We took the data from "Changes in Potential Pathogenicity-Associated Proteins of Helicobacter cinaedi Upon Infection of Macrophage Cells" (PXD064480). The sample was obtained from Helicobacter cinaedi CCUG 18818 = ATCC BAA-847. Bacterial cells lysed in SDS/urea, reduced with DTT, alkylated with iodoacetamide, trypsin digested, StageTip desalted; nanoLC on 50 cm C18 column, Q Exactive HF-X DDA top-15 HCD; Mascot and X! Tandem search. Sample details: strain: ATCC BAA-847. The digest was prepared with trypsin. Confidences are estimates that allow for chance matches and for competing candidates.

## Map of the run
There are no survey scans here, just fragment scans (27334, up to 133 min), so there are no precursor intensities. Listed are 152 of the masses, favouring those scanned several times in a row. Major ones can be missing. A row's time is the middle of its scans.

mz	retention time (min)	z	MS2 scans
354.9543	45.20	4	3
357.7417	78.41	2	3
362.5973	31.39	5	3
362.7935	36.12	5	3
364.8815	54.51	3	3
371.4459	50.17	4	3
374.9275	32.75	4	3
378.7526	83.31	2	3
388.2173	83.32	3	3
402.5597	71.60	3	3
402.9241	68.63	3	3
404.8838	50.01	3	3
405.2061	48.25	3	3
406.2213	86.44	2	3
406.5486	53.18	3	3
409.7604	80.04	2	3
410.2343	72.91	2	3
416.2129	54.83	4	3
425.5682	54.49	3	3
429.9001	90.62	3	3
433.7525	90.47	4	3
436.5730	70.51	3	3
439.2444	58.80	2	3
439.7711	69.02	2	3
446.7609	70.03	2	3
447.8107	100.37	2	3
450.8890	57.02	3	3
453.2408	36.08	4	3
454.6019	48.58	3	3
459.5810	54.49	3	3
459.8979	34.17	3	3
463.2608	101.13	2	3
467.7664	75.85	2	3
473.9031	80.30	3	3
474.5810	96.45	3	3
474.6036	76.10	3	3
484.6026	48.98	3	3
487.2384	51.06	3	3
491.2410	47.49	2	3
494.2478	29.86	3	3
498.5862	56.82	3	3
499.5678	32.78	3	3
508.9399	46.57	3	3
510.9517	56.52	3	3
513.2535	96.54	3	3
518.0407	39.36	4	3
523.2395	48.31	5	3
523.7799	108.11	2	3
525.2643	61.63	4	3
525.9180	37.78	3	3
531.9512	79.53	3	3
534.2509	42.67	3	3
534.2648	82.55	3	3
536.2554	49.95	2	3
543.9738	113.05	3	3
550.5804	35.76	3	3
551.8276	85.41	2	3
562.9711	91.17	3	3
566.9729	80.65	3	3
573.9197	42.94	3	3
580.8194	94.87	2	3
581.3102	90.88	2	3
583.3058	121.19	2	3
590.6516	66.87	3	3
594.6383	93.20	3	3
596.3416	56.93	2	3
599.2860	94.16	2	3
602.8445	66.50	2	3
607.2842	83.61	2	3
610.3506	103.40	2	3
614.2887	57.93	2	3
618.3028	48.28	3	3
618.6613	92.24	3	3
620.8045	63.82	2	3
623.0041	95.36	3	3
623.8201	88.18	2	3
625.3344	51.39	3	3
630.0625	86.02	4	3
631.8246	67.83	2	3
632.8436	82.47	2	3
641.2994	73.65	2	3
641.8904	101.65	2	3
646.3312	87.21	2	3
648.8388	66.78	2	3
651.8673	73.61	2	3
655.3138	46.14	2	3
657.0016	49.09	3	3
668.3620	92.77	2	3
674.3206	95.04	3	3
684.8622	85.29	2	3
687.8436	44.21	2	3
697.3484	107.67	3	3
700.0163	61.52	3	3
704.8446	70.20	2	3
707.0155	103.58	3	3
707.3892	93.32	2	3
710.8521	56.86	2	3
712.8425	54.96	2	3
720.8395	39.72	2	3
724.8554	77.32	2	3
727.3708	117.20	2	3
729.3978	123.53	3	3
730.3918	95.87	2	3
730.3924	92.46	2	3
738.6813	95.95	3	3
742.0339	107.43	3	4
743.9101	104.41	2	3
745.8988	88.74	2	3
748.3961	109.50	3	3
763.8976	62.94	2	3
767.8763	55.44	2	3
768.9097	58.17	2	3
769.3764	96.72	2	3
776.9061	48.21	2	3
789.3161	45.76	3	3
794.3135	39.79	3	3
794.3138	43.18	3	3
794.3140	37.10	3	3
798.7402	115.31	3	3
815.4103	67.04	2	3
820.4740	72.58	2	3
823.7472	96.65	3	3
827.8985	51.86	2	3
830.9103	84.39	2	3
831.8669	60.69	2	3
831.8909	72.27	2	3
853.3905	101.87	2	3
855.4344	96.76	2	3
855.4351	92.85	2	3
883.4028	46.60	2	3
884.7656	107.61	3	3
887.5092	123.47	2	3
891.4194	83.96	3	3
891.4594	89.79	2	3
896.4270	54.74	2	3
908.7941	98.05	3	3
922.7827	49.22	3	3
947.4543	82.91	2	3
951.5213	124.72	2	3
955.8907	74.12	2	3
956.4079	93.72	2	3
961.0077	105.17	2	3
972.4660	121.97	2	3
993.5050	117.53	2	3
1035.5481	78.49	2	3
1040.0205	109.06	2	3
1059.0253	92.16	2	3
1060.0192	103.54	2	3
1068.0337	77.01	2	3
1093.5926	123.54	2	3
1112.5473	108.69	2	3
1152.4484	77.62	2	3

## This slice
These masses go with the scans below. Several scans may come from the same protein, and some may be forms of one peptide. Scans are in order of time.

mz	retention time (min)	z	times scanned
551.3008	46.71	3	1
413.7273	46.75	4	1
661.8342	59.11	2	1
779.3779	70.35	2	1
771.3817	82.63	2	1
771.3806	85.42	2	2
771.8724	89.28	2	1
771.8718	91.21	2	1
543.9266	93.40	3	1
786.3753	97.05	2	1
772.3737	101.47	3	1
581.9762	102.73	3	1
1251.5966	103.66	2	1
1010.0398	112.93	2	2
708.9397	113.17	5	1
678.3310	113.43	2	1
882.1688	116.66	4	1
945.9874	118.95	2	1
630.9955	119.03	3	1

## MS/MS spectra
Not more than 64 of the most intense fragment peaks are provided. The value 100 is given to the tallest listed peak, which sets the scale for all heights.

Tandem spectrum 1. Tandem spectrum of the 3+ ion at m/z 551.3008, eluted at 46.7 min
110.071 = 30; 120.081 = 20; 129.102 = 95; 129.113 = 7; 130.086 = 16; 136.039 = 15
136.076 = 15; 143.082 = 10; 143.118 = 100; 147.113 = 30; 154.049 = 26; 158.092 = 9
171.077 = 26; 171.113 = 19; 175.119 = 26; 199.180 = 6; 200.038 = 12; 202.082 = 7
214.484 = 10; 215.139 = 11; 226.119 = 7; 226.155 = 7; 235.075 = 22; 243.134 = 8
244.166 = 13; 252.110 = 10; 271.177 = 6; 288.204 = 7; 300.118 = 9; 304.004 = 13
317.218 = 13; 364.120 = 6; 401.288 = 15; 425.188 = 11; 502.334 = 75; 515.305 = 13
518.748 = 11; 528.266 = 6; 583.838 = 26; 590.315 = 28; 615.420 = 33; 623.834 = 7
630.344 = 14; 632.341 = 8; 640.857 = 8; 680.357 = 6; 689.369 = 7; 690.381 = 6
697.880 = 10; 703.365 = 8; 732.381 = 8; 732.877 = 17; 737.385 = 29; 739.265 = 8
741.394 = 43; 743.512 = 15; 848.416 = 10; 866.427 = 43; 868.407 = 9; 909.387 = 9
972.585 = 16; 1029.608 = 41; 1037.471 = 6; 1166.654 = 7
Fragment matches: 110.07 Imm-H, 129.11 Imm-R, 143.12 a(2), 158.09 y(1)-17, 171.11 b(2), 175.12 y(1), 202.08 SN internal, 215.14 IT internal, 252.11 NH internal, 271.18 y(2)-17, 288.20 y(2), 401.29 y(3), 502.33 y(4), 515.31 y(10)^2, 583.84 y(11)^2, 615.42 y(5), 632.34 y(12)-17^2, 640.86 y(12)^2, 689.37 y(13)-17^2, 697.88 y(13)^2, 732.38 y(14)-18^2, 732.88 y(14)-17^2, 741.39 y(14)^2, 743.51 y(6), 909.39 b(10), 972.59 y(9), 1029.61 y(10), 1037.47 b(11), 1166.65 y(11)
Best hit: GLSNNHGGGDKITLIR (99%)

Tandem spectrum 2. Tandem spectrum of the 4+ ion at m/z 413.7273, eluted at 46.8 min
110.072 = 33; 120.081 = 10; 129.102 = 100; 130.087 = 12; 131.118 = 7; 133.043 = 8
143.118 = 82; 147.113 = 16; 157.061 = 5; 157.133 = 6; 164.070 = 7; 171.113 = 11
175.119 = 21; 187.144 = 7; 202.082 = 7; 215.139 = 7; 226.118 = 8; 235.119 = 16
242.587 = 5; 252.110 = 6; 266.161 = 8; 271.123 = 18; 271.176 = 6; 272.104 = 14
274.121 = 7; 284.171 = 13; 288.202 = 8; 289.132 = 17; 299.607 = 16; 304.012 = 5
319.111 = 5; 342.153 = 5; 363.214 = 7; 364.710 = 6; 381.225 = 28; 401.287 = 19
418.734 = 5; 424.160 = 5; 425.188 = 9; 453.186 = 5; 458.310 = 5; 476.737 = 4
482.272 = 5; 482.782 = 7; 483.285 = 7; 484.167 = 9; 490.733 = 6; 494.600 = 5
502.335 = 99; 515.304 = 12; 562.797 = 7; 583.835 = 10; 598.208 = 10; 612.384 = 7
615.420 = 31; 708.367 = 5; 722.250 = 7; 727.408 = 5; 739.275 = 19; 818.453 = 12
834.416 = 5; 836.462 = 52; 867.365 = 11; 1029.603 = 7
The same neutral mass as scan 1, in a different charge state and at about the same time. Shared peaks include that scan's y(1), y(2), y(3), y(4), y(5), y(10), y(10)^2 and y(11)^2.
Fragment matches: 110.07 Imm-H, 143.12 a(2), 171.11 b(2), 175.12 y(1), 252.11 HGG internal, 271.18 y(2)-17, 288.20 y(2), 401.29 y(3), 453.19 SNNH internal, 494.60 y(14)^3, 502.34 y(4), 515.30 y(10)^2, 583.84 y(11)^2, 615.42 y(5), 1029.60 y(10)
Best hit: GLSNNHGGGDKITLIR (99%)

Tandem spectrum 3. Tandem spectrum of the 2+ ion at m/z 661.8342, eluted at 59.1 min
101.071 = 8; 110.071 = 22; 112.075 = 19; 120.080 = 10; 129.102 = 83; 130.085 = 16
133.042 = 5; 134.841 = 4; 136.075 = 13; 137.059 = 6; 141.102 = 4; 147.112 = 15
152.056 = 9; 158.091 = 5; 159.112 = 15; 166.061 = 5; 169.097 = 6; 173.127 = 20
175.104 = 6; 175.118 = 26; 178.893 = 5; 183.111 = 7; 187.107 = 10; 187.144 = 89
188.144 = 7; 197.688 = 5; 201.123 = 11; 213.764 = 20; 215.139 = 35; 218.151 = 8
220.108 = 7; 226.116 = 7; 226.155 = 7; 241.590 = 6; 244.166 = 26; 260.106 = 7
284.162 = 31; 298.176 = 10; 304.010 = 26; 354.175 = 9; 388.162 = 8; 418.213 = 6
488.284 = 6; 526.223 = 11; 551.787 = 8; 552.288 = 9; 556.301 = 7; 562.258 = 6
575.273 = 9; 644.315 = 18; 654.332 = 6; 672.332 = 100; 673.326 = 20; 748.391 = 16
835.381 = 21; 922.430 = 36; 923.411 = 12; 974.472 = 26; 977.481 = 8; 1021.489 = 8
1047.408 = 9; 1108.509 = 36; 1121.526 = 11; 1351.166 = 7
Fragment matches: 101.07 Imm-Q, 129.10 y(1)-18, 130.09 y(1)-17, 136.08 Imm-Y, 147.11 y(1), 159.11 SV-28 internal, 169.10 SV-18 internal, 173.13 LS-28 internal, 183.11 LS-18 internal, 187.11 SV internal, 187.14 a(2), 201.12 LS internal, 215.14 b(2), 226.12 PGA internal, 284.16 b(3)-18, 354.18 PGAQ internal, 526.22 PGAQGD internal, 575.27 y(6), 654.33 y(7)-18, 672.33 y(7), 748.39 b(7), 835.38 y(8), 922.43 y(9), 1021.49 y(10), 1108.51 y(11)
Best hit: TLSVSYPGAQGDK (99%)

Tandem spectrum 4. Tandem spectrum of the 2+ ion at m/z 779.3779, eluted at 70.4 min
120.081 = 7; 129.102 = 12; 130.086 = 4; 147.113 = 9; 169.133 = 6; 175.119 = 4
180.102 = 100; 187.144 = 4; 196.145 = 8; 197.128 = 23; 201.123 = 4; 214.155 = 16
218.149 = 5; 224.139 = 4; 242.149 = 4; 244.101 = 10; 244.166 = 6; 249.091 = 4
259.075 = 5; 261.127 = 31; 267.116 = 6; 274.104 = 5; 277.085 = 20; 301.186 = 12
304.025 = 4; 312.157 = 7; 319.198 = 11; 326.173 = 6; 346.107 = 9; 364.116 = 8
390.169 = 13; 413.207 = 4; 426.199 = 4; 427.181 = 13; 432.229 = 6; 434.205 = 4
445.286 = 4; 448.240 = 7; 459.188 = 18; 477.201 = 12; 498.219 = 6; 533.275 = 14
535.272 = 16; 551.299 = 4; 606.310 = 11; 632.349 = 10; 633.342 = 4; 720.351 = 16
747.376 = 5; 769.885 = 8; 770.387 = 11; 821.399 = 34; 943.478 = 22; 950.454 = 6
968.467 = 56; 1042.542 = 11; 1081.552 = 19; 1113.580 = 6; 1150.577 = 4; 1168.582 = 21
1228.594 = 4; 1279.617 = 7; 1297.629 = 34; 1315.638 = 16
Fragment matches: 120.08 Imm-F, 129.10 y(1)-18, 130.09 y(1)-17, 147.11 y(1), 197.13 b(2)-64, 201.12 y(2)-17, 218.15 y(2), 249.09 M[Oxidation]E-28 internal, 259.08 M[Oxidation]E-18 internal, 261.13 b(2), 277.09 M[Oxidation]E internal, 301.19 y(3)-18, 319.20 y(3), 326.17 b(3)-64, 346.11 M[Oxidation]ES-18 internal, 364.12 M[Oxidation]ES internal, 390.17 b(3), 434.21 FTNA internal, 448.24 y(4), 459.19 b(4)-18, 477.20 b(4), 535.27 y(5), 606.31 y(6), 720.35 y(7), 747.38 parent-64^2, 821.40 y(8), 950.45 y(9)-18, 968.47 y(9), 1081.55 y(10), 1150.58 y(11)-18, 1168.58 y(11), 1279.62 y(12)-18, 1297.63 y(12)
Best hit: IM[Oxidation]ESIFTNASETAK (99%)

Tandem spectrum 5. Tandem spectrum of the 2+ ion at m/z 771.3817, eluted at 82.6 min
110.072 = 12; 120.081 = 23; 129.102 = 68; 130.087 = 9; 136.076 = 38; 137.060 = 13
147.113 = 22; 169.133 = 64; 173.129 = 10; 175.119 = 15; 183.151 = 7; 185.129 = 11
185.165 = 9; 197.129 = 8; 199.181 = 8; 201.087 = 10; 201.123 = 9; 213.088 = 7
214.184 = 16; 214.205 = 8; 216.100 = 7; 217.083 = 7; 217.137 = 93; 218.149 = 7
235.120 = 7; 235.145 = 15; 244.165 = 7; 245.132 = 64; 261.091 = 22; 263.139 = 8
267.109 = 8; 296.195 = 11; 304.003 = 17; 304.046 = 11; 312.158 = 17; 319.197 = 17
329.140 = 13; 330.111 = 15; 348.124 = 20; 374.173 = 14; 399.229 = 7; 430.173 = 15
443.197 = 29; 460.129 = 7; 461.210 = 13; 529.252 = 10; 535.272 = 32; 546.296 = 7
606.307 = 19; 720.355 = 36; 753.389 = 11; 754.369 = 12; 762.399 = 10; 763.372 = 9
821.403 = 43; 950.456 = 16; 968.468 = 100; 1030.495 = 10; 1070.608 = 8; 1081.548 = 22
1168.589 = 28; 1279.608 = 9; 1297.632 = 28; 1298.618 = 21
Relative to scan 4, the neutral mass is about 15.99 Da lighter. Recurring here: scan 4's y(5), y(6), y(7), y(8), y(9), y(10), y(11) and y(12). Moved by the same mass: that scan's b(2) to 245.13, b(3) to 374.17, b(4) to 461.21.
Fragment matches: 120.08 Imm-F, 129.10 y(1)-18, 130.09 y(1)-17, 147.11 y(1), 201.12 y(2)-17, 216.10 TN internal, 217.08 ES internal, 217.14 a(2), 218.15 y(2), 245.13 b(2), 261.09 ME internal, 319.20 y(3), 330.11 MES-18 internal, 348.12 MES internal, 374.17 b(3), 443.20 b(4)-18, 461.21 b(4), 535.27 y(5), 606.31 y(6), 720.36 y(7), 821.40 y(8), 950.46 y(9)-18, 968.47 y(9), 1081.55 y(10), 1168.59 y(11), 1279.61 y(12)-18, 1297.63 y(12)
Best hit: IMESIFTNASETAK (99%)

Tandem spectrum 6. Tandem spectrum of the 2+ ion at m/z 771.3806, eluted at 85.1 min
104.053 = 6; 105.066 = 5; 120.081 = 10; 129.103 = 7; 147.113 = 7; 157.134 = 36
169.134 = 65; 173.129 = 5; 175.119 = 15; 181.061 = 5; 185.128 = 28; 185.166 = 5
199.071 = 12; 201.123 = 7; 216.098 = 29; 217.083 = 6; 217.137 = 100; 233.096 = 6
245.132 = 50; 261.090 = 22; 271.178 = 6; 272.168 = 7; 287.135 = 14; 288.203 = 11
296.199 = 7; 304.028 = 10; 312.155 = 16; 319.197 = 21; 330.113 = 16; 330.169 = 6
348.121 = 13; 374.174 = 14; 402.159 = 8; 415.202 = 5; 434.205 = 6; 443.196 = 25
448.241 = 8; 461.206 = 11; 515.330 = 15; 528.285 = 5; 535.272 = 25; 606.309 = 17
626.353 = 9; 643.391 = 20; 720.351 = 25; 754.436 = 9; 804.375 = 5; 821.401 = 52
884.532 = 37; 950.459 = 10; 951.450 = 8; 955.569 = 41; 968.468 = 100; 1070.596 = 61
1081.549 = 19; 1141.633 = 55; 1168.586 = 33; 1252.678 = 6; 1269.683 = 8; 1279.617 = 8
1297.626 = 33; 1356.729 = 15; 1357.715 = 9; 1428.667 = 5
The same precursor as scan 5, but 2 min later. Shared peaks include that scan's y(5), y(6), y(7), y(8), y(9), y(10), y(11) and y(12).
Fragment matches: 104.05 Imm-M, 120.08 Imm-F, 129.10 y(1)-18, 147.11 y(1), 199.07 ES-18 internal, 201.12 y(2)-17, 216.10 TN internal, 217.08 ES internal, 217.14 a(2), 233.10 ME-28 internal, 245.13 b(2), 261.09 ME internal, 287.14 TNA internal, 312.16 ESI-18 internal, 319.20 y(3), 330.11 MES-18 internal, 330.17 ESI internal, 348.12 MES internal, 374.17 b(3), 402.16 NASE internal, 434.21 FTNA internal, 443.20 b(4)-18, 448.24 y(4), 461.21 b(4), 535.27 y(5), 606.31 y(6), 720.35 y(7), 804.38 y(8)-17, 821.40 y(8), 950.46 y(9)-18, 951.45 y(9)-17, 968.47 y(9), 1081.55 y(10), 1168.59 y(11), 1279.62 y(12)-18, 1297.63 y(12), 1428.67 y(13)
Best hit: IMESIFTNASETAK (99%)

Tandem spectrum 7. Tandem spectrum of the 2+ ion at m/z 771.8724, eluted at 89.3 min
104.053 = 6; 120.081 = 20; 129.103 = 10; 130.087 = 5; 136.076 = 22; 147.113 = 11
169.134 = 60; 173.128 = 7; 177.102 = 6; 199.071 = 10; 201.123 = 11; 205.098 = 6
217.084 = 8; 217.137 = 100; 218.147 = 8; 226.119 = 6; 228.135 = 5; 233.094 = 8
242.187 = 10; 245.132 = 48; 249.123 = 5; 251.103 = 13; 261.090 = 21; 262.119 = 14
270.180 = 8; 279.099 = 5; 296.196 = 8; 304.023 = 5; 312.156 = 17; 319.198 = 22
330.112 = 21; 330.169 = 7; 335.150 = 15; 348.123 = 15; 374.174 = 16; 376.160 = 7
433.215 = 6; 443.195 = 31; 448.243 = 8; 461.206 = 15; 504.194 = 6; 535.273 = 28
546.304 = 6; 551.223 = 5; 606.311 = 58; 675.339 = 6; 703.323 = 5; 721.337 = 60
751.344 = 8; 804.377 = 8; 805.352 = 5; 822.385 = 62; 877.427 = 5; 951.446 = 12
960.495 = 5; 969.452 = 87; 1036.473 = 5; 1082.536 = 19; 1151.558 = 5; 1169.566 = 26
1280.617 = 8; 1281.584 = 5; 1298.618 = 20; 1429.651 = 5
Compared with scan 5, the neutral mass is about 0.98 Da heavier. The peaks in common include scan 5's b(2), b(3), b(4), y(1), y(2), y(3), y(5) and y(6). Shifted by that mass: that scan's y(7) to 721.34, y(8) to 822.39, y(9) to 969.45, y(10) to 1082.54, y(11) to 1169.57.
Fragment matches: 104.05 Imm-M, 120.08 Imm-F, 129.10 y(1)-18, 130.09 y(1)-17, 147.11 y(1), 199.07 ES-18 internal, 201.12 y(2)-17, 217.08 ES internal, 217.14 a(2), 218.15 y(2), 233.09 ME-28 internal, 245.13 b(2), 249.12 FT internal, 261.09 ME internal, 312.16 ESI-18 internal, 319.20 y(3), 330.11 MES-18 internal, 330.17 ESI internal, 348.12 MES internal, 374.17 b(3), 433.22 a(4), 443.20 b(4)-18, 448.24 y(4), 461.21 b(4), 535.27 y(5), 606.31 y(6), 703.32 y(7)-18, 721.34 y(7), 804.38 y(8)-18, 805.35 y(8)-17, 822.39 y(8), 951.45 y(9)-18, 969.45 y(9), 1082.54 y(10), 1151.56 y(11)-18, 1169.57 y(11), 1281.58 y(12)-17, 1298.62 y(12), 1429.65 y(13)
Best hit: IMESIFTN[Deamidated]ASETAK (99%)

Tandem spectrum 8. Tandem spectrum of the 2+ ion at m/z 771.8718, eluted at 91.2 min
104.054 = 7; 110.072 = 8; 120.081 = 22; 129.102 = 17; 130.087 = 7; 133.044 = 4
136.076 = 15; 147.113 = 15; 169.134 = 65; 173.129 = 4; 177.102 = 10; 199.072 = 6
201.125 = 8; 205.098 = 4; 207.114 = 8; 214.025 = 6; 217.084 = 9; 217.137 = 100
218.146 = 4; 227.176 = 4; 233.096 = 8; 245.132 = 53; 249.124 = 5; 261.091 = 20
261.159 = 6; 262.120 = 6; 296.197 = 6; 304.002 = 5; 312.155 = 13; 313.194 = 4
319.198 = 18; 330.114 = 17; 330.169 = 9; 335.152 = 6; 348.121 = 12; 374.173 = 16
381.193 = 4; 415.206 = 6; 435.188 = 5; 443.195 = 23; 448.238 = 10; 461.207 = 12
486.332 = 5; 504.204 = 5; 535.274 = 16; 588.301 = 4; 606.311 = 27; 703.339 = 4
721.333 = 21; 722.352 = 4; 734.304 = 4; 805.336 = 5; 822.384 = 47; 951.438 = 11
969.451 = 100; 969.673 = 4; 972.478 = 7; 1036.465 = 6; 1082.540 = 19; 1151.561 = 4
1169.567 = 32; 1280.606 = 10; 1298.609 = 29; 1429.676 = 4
The same precursor as scan 7, but 2 min later. Recurring here: scan 7's y(5), y(6), y(7), y(8), y(9), y(10), y(11) and y(12).
Fragment matches: 104.05 Imm-M, 120.08 Imm-F, 129.10 y(1)-18, 130.09 y(1)-17, 147.11 y(1), 199.07 ES-18 internal, 201.13 y(2)-17, 217.08 ES internal, 217.14 a(2), 218.15 y(2), 233.10 ME-28 internal, 245.13 b(2), 249.12 FT internal, 261.09 ME internal, 261.16 IF internal, 319.20 y(3), 330.11 MES-18 internal, 348.12 MES internal, 374.17 b(3), 435.19 FTN[Deamidated]A internal, 443.20 b(4)-18, 448.24 y(4), 461.21 b(4), 535.27 y(5), 588.30 y(6)-18, 606.31 y(6), 703.34 b(6)-18, 721.33 y(7), 822.38 y(8), 951.44 y(9)-18, 969.45 y(9), 1082.54 y(10), 1151.56 y(11)-18, 1169.57 y(11), 1280.61 y(12)-18, 1298.61 y(12)
Best hit: IMESIFTN[Deamidated]ASETAK (99%)

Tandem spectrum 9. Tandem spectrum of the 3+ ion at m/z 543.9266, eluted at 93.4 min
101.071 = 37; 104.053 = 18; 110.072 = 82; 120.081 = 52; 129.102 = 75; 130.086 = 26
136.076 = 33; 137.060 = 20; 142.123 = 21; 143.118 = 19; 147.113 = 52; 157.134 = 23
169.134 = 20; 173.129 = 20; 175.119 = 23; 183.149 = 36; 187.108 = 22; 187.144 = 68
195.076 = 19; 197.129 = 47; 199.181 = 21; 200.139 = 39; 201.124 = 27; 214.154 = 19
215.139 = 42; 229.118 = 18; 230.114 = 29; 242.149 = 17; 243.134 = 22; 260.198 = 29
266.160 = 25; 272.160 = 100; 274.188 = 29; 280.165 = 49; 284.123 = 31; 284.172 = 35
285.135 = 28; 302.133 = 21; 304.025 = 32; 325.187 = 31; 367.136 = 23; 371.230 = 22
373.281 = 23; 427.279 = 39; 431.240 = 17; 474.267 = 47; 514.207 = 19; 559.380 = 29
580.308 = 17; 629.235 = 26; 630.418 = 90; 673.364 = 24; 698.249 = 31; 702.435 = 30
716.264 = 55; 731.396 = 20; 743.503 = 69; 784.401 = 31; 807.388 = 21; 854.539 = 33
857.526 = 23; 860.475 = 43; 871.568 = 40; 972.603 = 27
Fragment matches: 101.07 Imm-Q, 110.07 Imm-H, 120.08 Imm-F, 129.10 y(1)-18, 130.09 y(1)-17, 147.11 y(1), 266.16 y(2)-18, 284.17 y(2), 367.14 b(3), 431.24 y(3), 514.21 b(4), 629.24 b(5), 673.36 y(5), 698.25 b(6)-18, 716.26 b(6), 784.40 y(6)-17
Best hit: DNHFDSLQELFHK (99%)
Probable second peptide in the scan: ITQIASVLLK (2+), giving 215.14 b(2), 260.20 y(2), 373.28 y(3), 559.38 y(5), 630.42 y(6), 743.50 y(7), 972.60 y(9)

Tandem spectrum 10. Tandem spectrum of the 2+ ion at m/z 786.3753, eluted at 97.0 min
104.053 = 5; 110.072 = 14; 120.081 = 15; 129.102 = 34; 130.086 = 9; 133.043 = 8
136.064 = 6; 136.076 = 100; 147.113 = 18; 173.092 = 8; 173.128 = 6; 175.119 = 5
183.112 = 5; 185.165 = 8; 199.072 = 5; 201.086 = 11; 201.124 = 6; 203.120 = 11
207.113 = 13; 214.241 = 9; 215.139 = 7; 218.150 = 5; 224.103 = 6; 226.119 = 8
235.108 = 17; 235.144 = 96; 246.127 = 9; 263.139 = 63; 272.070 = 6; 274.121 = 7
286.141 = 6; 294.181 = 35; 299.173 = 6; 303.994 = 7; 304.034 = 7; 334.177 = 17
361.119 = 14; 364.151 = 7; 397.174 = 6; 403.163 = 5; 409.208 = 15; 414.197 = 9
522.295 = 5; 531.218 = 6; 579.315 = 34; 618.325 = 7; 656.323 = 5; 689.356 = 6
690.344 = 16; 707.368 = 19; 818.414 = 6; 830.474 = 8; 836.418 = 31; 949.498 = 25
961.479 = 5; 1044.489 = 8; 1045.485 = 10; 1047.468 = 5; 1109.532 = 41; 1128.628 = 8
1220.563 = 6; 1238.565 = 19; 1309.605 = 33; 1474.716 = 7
Fragment matches: 120.08 Imm-F, 129.10 y(1)-18, 130.09 y(1)-17, 133.04 Imm-C(cam), 136.08 Imm-Y, 147.11 y(1), 173.09 AE-28 internal, 201.09 AE internal, 207.11 YA-28 internal, 235.11 YA internal, 235.14 a(2), 246.13 C[Carbamidomethyl]L-28 internal, 263.14 b(2), 274.12 C[Carbamidomethyl]L internal, 286.14 GLD internal, 294.18 y(2), 299.17 QGL internal, 334.18 b(3), 361.12 AEC[Carbamidomethyl] internal, 364.15 YAE internal, 403.16 EC[Carbamidomethyl]L internal, 409.21 y(3), 414.20 QGLD internal, 522.30 y(4), 579.32 y(5), 689.36 y(6)-18, 690.34 y(6)-17, 707.37 y(6), 818.41 y(7)-18, 836.42 y(7), 949.50 y(8), 1109.53 y(9), 1220.56 y(10)-18, 1238.57 y(10), 1309.61 y(11)
Best hit: VYAEC[Carbamidomethyl]LEQGLDFK (99%)

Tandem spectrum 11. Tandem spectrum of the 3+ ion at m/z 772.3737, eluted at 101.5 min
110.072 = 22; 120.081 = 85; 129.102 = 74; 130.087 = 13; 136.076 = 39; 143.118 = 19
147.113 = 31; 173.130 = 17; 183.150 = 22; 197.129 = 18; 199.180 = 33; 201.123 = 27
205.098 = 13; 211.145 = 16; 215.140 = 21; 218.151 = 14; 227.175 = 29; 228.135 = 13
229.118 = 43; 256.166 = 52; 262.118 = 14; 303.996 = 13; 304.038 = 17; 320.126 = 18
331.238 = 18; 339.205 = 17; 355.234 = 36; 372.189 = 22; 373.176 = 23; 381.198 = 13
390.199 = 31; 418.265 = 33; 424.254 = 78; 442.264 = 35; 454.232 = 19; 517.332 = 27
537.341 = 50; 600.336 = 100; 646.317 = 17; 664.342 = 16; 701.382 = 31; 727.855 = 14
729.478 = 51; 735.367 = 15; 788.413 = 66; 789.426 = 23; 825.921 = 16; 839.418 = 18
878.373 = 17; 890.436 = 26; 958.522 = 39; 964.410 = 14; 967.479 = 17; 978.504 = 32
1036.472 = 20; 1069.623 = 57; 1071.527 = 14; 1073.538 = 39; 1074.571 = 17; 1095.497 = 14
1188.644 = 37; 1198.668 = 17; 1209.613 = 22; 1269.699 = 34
Fragment matches: 120.08 Imm-F, 129.10 y(1)-18, 130.09 y(1)-17, 136.08 Imm-Y, 147.11 y(1), 320.13 FDG internal, 339.21 PIQ internal, 372.19 y(3)-18, 373.18 y(3)-17, 390.20 y(3), 454.23 PIQD internal, 600.34 y(5), 701.38 y(6), 788.41 y(7), 958.52 y(9), 964.41 b(9)-18, 1073.54 y(10), 1095.50 b(10)
Best hit: QSGKESYDSLFDGLSTPIQDK (90%)

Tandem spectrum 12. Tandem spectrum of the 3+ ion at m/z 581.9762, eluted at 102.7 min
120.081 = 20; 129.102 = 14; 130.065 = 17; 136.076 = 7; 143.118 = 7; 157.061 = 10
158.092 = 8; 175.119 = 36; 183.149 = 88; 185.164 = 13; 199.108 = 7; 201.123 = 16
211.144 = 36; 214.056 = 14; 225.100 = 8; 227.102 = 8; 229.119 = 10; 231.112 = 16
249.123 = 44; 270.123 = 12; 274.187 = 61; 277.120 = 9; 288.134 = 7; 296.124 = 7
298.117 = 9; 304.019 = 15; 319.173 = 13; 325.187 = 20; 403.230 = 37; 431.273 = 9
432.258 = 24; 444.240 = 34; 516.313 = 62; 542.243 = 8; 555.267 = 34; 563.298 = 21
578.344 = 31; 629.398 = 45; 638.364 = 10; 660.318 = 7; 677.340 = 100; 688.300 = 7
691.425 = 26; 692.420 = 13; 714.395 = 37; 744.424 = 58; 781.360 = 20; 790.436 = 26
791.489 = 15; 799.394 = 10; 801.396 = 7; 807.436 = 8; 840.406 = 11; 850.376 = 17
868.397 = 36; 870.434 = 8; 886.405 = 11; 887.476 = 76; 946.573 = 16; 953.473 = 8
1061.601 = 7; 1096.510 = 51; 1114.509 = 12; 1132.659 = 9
Fragment matches: no ion series assigned
Best hit: unassigned

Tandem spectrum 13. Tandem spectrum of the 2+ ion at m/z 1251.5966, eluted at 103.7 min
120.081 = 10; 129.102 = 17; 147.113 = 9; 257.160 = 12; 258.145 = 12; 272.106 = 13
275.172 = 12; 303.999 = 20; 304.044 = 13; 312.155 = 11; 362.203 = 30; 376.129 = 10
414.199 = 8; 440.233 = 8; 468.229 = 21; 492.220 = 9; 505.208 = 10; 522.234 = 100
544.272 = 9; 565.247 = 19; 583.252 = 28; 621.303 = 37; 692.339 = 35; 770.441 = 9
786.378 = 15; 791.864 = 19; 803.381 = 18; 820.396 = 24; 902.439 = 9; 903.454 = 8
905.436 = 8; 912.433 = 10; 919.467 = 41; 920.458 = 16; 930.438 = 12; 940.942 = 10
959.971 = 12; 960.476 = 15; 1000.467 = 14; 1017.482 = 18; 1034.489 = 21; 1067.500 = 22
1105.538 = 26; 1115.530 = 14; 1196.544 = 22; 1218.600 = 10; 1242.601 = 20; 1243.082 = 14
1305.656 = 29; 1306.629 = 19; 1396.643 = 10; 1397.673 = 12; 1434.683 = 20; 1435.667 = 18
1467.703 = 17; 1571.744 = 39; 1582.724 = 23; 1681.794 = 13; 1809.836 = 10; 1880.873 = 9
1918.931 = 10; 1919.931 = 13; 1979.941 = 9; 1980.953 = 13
Fragment matches: no ion series assigned
Best hit: not identified

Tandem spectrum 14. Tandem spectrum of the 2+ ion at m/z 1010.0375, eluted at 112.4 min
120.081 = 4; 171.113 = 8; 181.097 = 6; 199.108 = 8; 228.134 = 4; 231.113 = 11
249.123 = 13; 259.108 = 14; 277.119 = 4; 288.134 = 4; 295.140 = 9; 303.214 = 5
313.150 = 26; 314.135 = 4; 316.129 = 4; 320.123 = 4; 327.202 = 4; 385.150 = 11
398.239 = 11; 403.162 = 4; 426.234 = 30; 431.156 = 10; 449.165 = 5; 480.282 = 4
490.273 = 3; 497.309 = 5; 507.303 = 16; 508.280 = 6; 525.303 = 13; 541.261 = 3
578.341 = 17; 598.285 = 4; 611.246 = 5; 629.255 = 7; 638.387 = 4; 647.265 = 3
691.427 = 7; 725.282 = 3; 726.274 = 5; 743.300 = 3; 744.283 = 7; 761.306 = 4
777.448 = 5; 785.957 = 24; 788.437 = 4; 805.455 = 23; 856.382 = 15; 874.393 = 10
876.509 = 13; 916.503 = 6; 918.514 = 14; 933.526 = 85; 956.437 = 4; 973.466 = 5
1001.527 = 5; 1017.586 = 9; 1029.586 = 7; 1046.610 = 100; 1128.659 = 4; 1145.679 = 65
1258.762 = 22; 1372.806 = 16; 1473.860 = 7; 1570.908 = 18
Fragment matches: 120.08 Imm-F, 171.11 LG internal, 181.10 PT-18 internal, 199.11 PT internal, 228.13 NL internal, 249.12 a(2), 259.11 b(2)-18, 277.12 b(2), 295.14 PTN-18 internal, 303.21 y(2), 313.15 PTN internal, 314.14 DPT internal, 316.13 b(3)-18, 320.12 FGD internal, 327.20 NLV internal, 426.23 PTNL internal, 431.16 b(4)-18, 449.17 b(4), 490.27 y(4)-17, 507.30 y(4), 525.30 PTNLV internal, 578.34 y(5), 629.26 b(6)-18, 638.39 PTNLVL internal, 647.27 b(6), 691.43 y(6), 743.30 b(7)-18, 744.28 b(7)-17, 761.31 b(7), 777.45 y(15)-17^2, 785.96 y(15)^2, 788.44 y(7)-17, 856.38 b(8)-18, 874.39 b(8), 876.51 y(8), 916.50 y(9)-17, 933.53 y(9), 956.44 b(9)-17, 973.47 b(9), 1001.53 parent-17^2, 1029.59 y(10)-17, 1046.61 y(10), 1128.66 y(11)-17, 1145.68 y(11), 1258.76 y(12), 1372.81 y(13), 1473.86 y(14), 1570.91 y(15)
Best hit: EFGDPTNLVLGANIAGFRK (99%)

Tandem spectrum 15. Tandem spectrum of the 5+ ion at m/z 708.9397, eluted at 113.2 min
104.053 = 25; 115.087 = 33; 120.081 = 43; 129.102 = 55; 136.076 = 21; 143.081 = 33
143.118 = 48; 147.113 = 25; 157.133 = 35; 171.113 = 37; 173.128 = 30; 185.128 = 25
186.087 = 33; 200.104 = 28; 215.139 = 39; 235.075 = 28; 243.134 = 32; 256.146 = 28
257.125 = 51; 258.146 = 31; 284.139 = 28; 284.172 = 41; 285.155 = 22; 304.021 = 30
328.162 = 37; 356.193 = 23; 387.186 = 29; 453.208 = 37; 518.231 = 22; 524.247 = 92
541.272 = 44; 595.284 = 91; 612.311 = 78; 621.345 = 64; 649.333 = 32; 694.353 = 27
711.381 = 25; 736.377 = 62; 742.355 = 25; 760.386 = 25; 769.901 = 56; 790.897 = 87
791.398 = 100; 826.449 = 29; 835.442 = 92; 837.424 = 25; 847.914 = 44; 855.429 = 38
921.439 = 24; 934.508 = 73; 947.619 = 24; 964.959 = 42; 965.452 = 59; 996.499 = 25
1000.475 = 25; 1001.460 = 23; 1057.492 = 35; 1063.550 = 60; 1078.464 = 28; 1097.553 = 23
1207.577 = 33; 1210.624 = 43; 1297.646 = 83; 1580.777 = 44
Fragment matches: 104.05 Imm-M, 115.09 a(2), 120.08 Imm-F, 129.10 y(1)-18, 143.08 b(2), 143.12 VA-28 internal, 147.11 y(1), 171.11 VA internal, 186.09 AN internal, 200.10 AQ internal, 215.14 LE-28 internal, 235.08 SM[Oxidation] internal, 243.13 LE internal, 256.15 PW-28 internal, 257.13 b(3), 258.15 AVS internal, 284.14 PW internal, 284.17 y(2), 285.16 AGGV internal, 328.16 b(4), 387.19 SGLE internal, 453.21 DSHL internal, 524.25 b(7)-17, 541.27 b(7), 595.28 b(8)-17, 612.31 b(8), 621.35 y(5), 649.33 y(11)^2, 694.35 b(9)-17, 711.38 b(9), 736.38 y(6), 790.90 y(13)^2, 791.40 y(13)^2 iso1, 835.44 y(7), 837.42 b(11)-18, 847.91 y(14)^2, 855.43 b(11), 921.44 y(15)^2, 934.51 y(8), 964.96 y(16)^2, 1000.48 y(17)^2, 1057.49 y(18)^2, 1063.55 y(9), 1097.55 b(13), 1210.62 y(10), 1297.65 y(11), 1580.78 y(13)
Best hit: AANAGGVAVSGLEMAQNASM[Oxidation]NPWSFEVVDSHLHK (99%)

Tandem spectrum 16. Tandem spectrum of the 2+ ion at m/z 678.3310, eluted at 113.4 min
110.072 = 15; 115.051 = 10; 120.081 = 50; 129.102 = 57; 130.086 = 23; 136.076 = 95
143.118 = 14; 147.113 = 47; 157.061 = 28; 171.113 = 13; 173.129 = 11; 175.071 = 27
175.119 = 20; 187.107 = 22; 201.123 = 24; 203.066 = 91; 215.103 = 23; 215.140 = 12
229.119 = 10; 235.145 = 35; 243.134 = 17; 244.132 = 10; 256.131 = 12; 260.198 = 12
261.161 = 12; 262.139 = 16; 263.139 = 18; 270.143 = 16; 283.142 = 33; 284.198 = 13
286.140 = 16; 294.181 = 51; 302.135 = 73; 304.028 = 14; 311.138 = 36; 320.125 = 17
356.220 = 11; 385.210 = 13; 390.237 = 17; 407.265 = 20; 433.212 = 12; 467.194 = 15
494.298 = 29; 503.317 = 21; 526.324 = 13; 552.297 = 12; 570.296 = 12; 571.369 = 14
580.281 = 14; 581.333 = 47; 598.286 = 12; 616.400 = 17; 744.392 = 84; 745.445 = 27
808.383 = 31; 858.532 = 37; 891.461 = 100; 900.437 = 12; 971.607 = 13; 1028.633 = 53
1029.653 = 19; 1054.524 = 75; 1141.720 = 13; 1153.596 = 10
Fragment matches: 120.08 Imm-F, 129.10 y(1)-18, 130.09 y(1)-17, 136.08 Imm-Y, 147.11 y(1), 173.13 SL-28 internal, 175.07 a(2), 187.11 DV-28 internal, 201.12 SL internal, 203.07 b(2), 215.10 DV internal, 235.15 VY-28 internal, 261.16 LF internal, 263.14 VY internal, 283.14 YF-28 internal, 294.18 y(2), 302.14 b(3), 311.14 YF internal, 390.24 y(3)-17, 407.27 y(3), 494.30 y(4), 581.33 y(5), 744.39 y(6), 891.46 y(7), 1054.52 y(8), 1153.60 y(9)
Best hit: SDVYFYSSLFK (99%)

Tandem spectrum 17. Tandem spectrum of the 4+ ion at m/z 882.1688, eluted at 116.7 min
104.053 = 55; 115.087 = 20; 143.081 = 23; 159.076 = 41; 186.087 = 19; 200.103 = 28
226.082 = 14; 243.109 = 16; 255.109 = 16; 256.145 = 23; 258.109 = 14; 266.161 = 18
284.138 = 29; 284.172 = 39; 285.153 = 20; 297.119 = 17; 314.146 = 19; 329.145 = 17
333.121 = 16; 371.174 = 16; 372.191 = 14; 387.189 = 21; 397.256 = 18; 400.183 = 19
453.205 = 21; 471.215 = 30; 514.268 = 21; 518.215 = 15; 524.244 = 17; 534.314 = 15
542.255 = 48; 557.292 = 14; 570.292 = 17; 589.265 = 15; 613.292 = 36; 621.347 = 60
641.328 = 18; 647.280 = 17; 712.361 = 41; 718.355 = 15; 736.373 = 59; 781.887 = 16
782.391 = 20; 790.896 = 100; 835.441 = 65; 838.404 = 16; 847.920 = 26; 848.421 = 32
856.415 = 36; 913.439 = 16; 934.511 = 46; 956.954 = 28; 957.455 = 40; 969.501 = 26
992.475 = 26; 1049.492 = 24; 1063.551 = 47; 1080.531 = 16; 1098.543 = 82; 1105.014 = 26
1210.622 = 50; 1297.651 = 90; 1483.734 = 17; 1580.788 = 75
Compared with scan 15, the neutral mass is about 15.02 Da lighter. Recurring here: scan 15's y(7), y(8), y(9), y(10), y(11), y(13), y(13)^2 and y(14)^2.
Fragment matches: 104.05 Imm-M, 115.09 a(2), 143.08 b(2), 159.08 AS internal, 186.09 NA internal, 200.10 AQ internal, 243.11 QN internal, 256.15 PW-28 internal, 258.11 b(3), 266.16 y(2)-18, 284.14 PW internal, 284.17 y(2), 285.15 AGGV internal, 314.15 AQN internal, 329.15 b(4), 333.12 SMN internal, 371.17 PWS internal, 387.19 SGLE internal, 397.26 y(3), 524.24 b(7)-18, 534.31 y(4), 542.26 b(7), 613.29 b(8), 621.35 y(5), 647.28 PWSFE internal, 712.36 b(9), 736.37 y(6), 781.89 y(13)-18^2, 782.39 y(13)-18^2 iso1, 790.90 y(13)^2, 835.44 y(7), 838.40 b(11)-18, 847.92 y(14)^2, 848.42 y(14)^2 iso1, 856.42 b(11), 913.44 y(15)^2, 934.51 y(8), 956.95 y(16)^2, 957.46 y(16)^2 iso1, 969.50 b(12), 992.48 y(17)^2, 1049.49 y(18)^2, 1063.55 y(9), 1080.53 b(13)-18, 1098.54 b(13), 1105.01 y(19)-17^2, 1210.62 y(10), 1297.65 y(11), 1483.73 y(12), 1580.79 y(13)
Best hit: AAN[Deamidated]AGGVAVSGLEMAQNASMNPWSFEVVDSHLHK (98%)

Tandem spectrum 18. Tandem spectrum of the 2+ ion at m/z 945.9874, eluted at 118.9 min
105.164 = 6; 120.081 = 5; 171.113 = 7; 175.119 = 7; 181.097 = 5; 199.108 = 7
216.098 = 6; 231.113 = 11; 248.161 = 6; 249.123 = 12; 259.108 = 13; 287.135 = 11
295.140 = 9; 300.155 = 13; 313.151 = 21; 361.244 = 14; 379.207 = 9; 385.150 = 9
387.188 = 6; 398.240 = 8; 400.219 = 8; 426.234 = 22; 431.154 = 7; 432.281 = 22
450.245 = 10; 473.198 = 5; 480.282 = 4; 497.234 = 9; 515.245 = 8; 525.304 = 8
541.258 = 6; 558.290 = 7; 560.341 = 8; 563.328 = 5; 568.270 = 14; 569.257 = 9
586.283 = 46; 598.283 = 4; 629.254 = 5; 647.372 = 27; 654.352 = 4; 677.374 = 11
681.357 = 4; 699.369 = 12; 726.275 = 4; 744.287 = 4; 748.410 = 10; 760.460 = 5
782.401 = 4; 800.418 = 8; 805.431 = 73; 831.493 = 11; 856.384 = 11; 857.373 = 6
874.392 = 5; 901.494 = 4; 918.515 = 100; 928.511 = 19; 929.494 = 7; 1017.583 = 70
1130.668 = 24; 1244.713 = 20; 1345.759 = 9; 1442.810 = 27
Against scan 14, this peptide measures about 128.10 Da lighter. The peaks in common include scan 14's b(8). Shifted by that mass: scan 14's y(2) to 175.12 (y(1) here), y(4) to 379.21 (y(3) here), y(5) to 450.25 (y(4) here), y(6) to 563.33 (y(5) here), y(8) to 748.41 (y(7) here).
Fragment matches: 120.08 Imm-F, 171.11 LG internal, 175.12 y(1), 181.10 PT-18 internal, 199.11 PT internal, 216.10 TN internal, 249.12 a(2), 259.11 b(2)-18, 295.14 PTN-18 internal, 313.15 PTN internal, 379.21 y(3), 426.23 PTNL internal, 431.15 b(4)-18, 450.25 y(4), 525.30 PTNLV internal, 563.33 y(5), 629.25 b(6)-18, 677.37 y(6), 744.29 b(7)-17, 748.41 y(7), 805.43 y(8), 856.38 b(8)-18, 857.37 b(8)-17, 874.39 b(8), 901.49 y(9)-17, 918.52 y(9), 1017.58 y(10), 1130.67 y(11), 1244.71 y(12), 1345.76 y(13), 1442.81 y(14)
Best hit: EFGDPTNLVLGANIAGFR (99%)

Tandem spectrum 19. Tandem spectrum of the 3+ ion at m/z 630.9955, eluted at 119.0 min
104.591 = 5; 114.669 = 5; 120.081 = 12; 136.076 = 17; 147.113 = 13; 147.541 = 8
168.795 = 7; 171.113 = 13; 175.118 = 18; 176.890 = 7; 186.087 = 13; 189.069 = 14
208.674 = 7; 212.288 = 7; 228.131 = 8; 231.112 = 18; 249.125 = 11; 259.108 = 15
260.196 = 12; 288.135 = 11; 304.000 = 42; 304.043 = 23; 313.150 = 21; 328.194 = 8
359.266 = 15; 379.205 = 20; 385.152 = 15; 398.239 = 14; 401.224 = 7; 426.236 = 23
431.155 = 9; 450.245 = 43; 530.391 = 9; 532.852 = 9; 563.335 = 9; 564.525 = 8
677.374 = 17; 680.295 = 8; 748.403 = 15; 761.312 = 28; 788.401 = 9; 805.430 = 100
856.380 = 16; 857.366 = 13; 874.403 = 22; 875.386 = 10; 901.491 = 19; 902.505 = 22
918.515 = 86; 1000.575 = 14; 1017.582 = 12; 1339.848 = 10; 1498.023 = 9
The same neutral mass as scan 18, at another charge and at about the same time. Shared peaks include scan 18's y(3), y(4), y(5), y(6), y(7), y(8), y(9) and y(10).
Fragment matches: 120.08 Imm-F, 171.11 LG internal, 175.12 y(1), 186.09 AN internal, 249.13 a(2), 259.11 b(2)-18, 313.15 PTN internal, 379.21 y(3), 426.24 PTNL internal, 431.16 b(4)-18, 450.25 y(4), 563.34 y(5), 677.37 y(6), 748.40 y(7), 761.31 b(7), 788.40 y(8)-17, 805.43 y(8), 856.38 b(8)-18, 857.37 b(8)-17, 874.40 b(8), 901.49 y(9)-17, 918.52 y(9), 1000.58 y(10)-17, 1017.58 y(10)
Best hit: EFGDPTNLVLGANIAGFR (99%)

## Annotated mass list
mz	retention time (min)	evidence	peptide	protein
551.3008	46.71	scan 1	GLSNNHGGGDKITLIR	Uncharacterized protein (A0AAI8MP45)
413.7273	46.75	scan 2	GLSNNHGGGDKITLIR	Uncharacterized protein (A0AAI8MP45)
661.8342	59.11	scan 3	TLSVSYPGAQGDK	Uncharacterized protein (A0AAI8MP45)
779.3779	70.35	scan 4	IM[Oxidation]ESIFTNASETAK	gdhA
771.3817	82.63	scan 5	IMESIFTNASETAK	gdhA
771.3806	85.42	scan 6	IMESIFTNASETAK	gdhA
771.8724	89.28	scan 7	IMESIFTN[Deamidated]ASETAK	gdhA
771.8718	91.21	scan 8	IMESIFTN[Deamidated]ASETAK	gdhA
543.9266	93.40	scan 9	DNHFDSLQELFHK	Uncharacterized protein (A0AAI8MP45)
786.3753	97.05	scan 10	VYAEC[Carbamidomethyl]LEQGLDFK	Uncharacterized protein (A0AAI8MP45)
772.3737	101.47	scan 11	QSGKESYDSLFDGLSTPIQDK	Uncharacterized protein (A0AAI8MP45)
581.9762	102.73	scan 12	not assigned	-
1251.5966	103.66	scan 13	not assigned	-
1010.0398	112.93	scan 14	EFGDPTNLVLGANIAGFRK	gdhA
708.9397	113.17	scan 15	AANAGGVAVSGLEMAQNASM[Oxidation]NPWSFEVVDSHLHK	gdhA
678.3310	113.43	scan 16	SDVYFYSSLFK	Uncharacterized protein (A0AAI8MP45)
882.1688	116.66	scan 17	AAN[Deamidated]AGGVAVSGLEMAQNASMNPWSFEVVDSHLHK	gdhA
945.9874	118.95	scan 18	EFGDPTNLVLGANIAGFR	gdhA
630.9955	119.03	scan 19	EFGDPTNLVLGANIAGFR	gdhA

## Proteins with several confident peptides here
- Scans 1, 2, 3, 9, 10, 11 and 16: 6 peptides of Uncharacterized protein (HCBAA847_1956, A0AAI8MP45). These scans cover residues 5-17, 91-101, 113-128, 265-285, 415-427 and 479-491 of its 575 residues.
- Scans 4, 5, 6, 7, 8, 14, 15, 17, 18 and 19: 4 peptides of Glutamate dehydrogenase (gdhA, A0AAI8MPV1). These scans cover residues 373-439 of its 450 residues.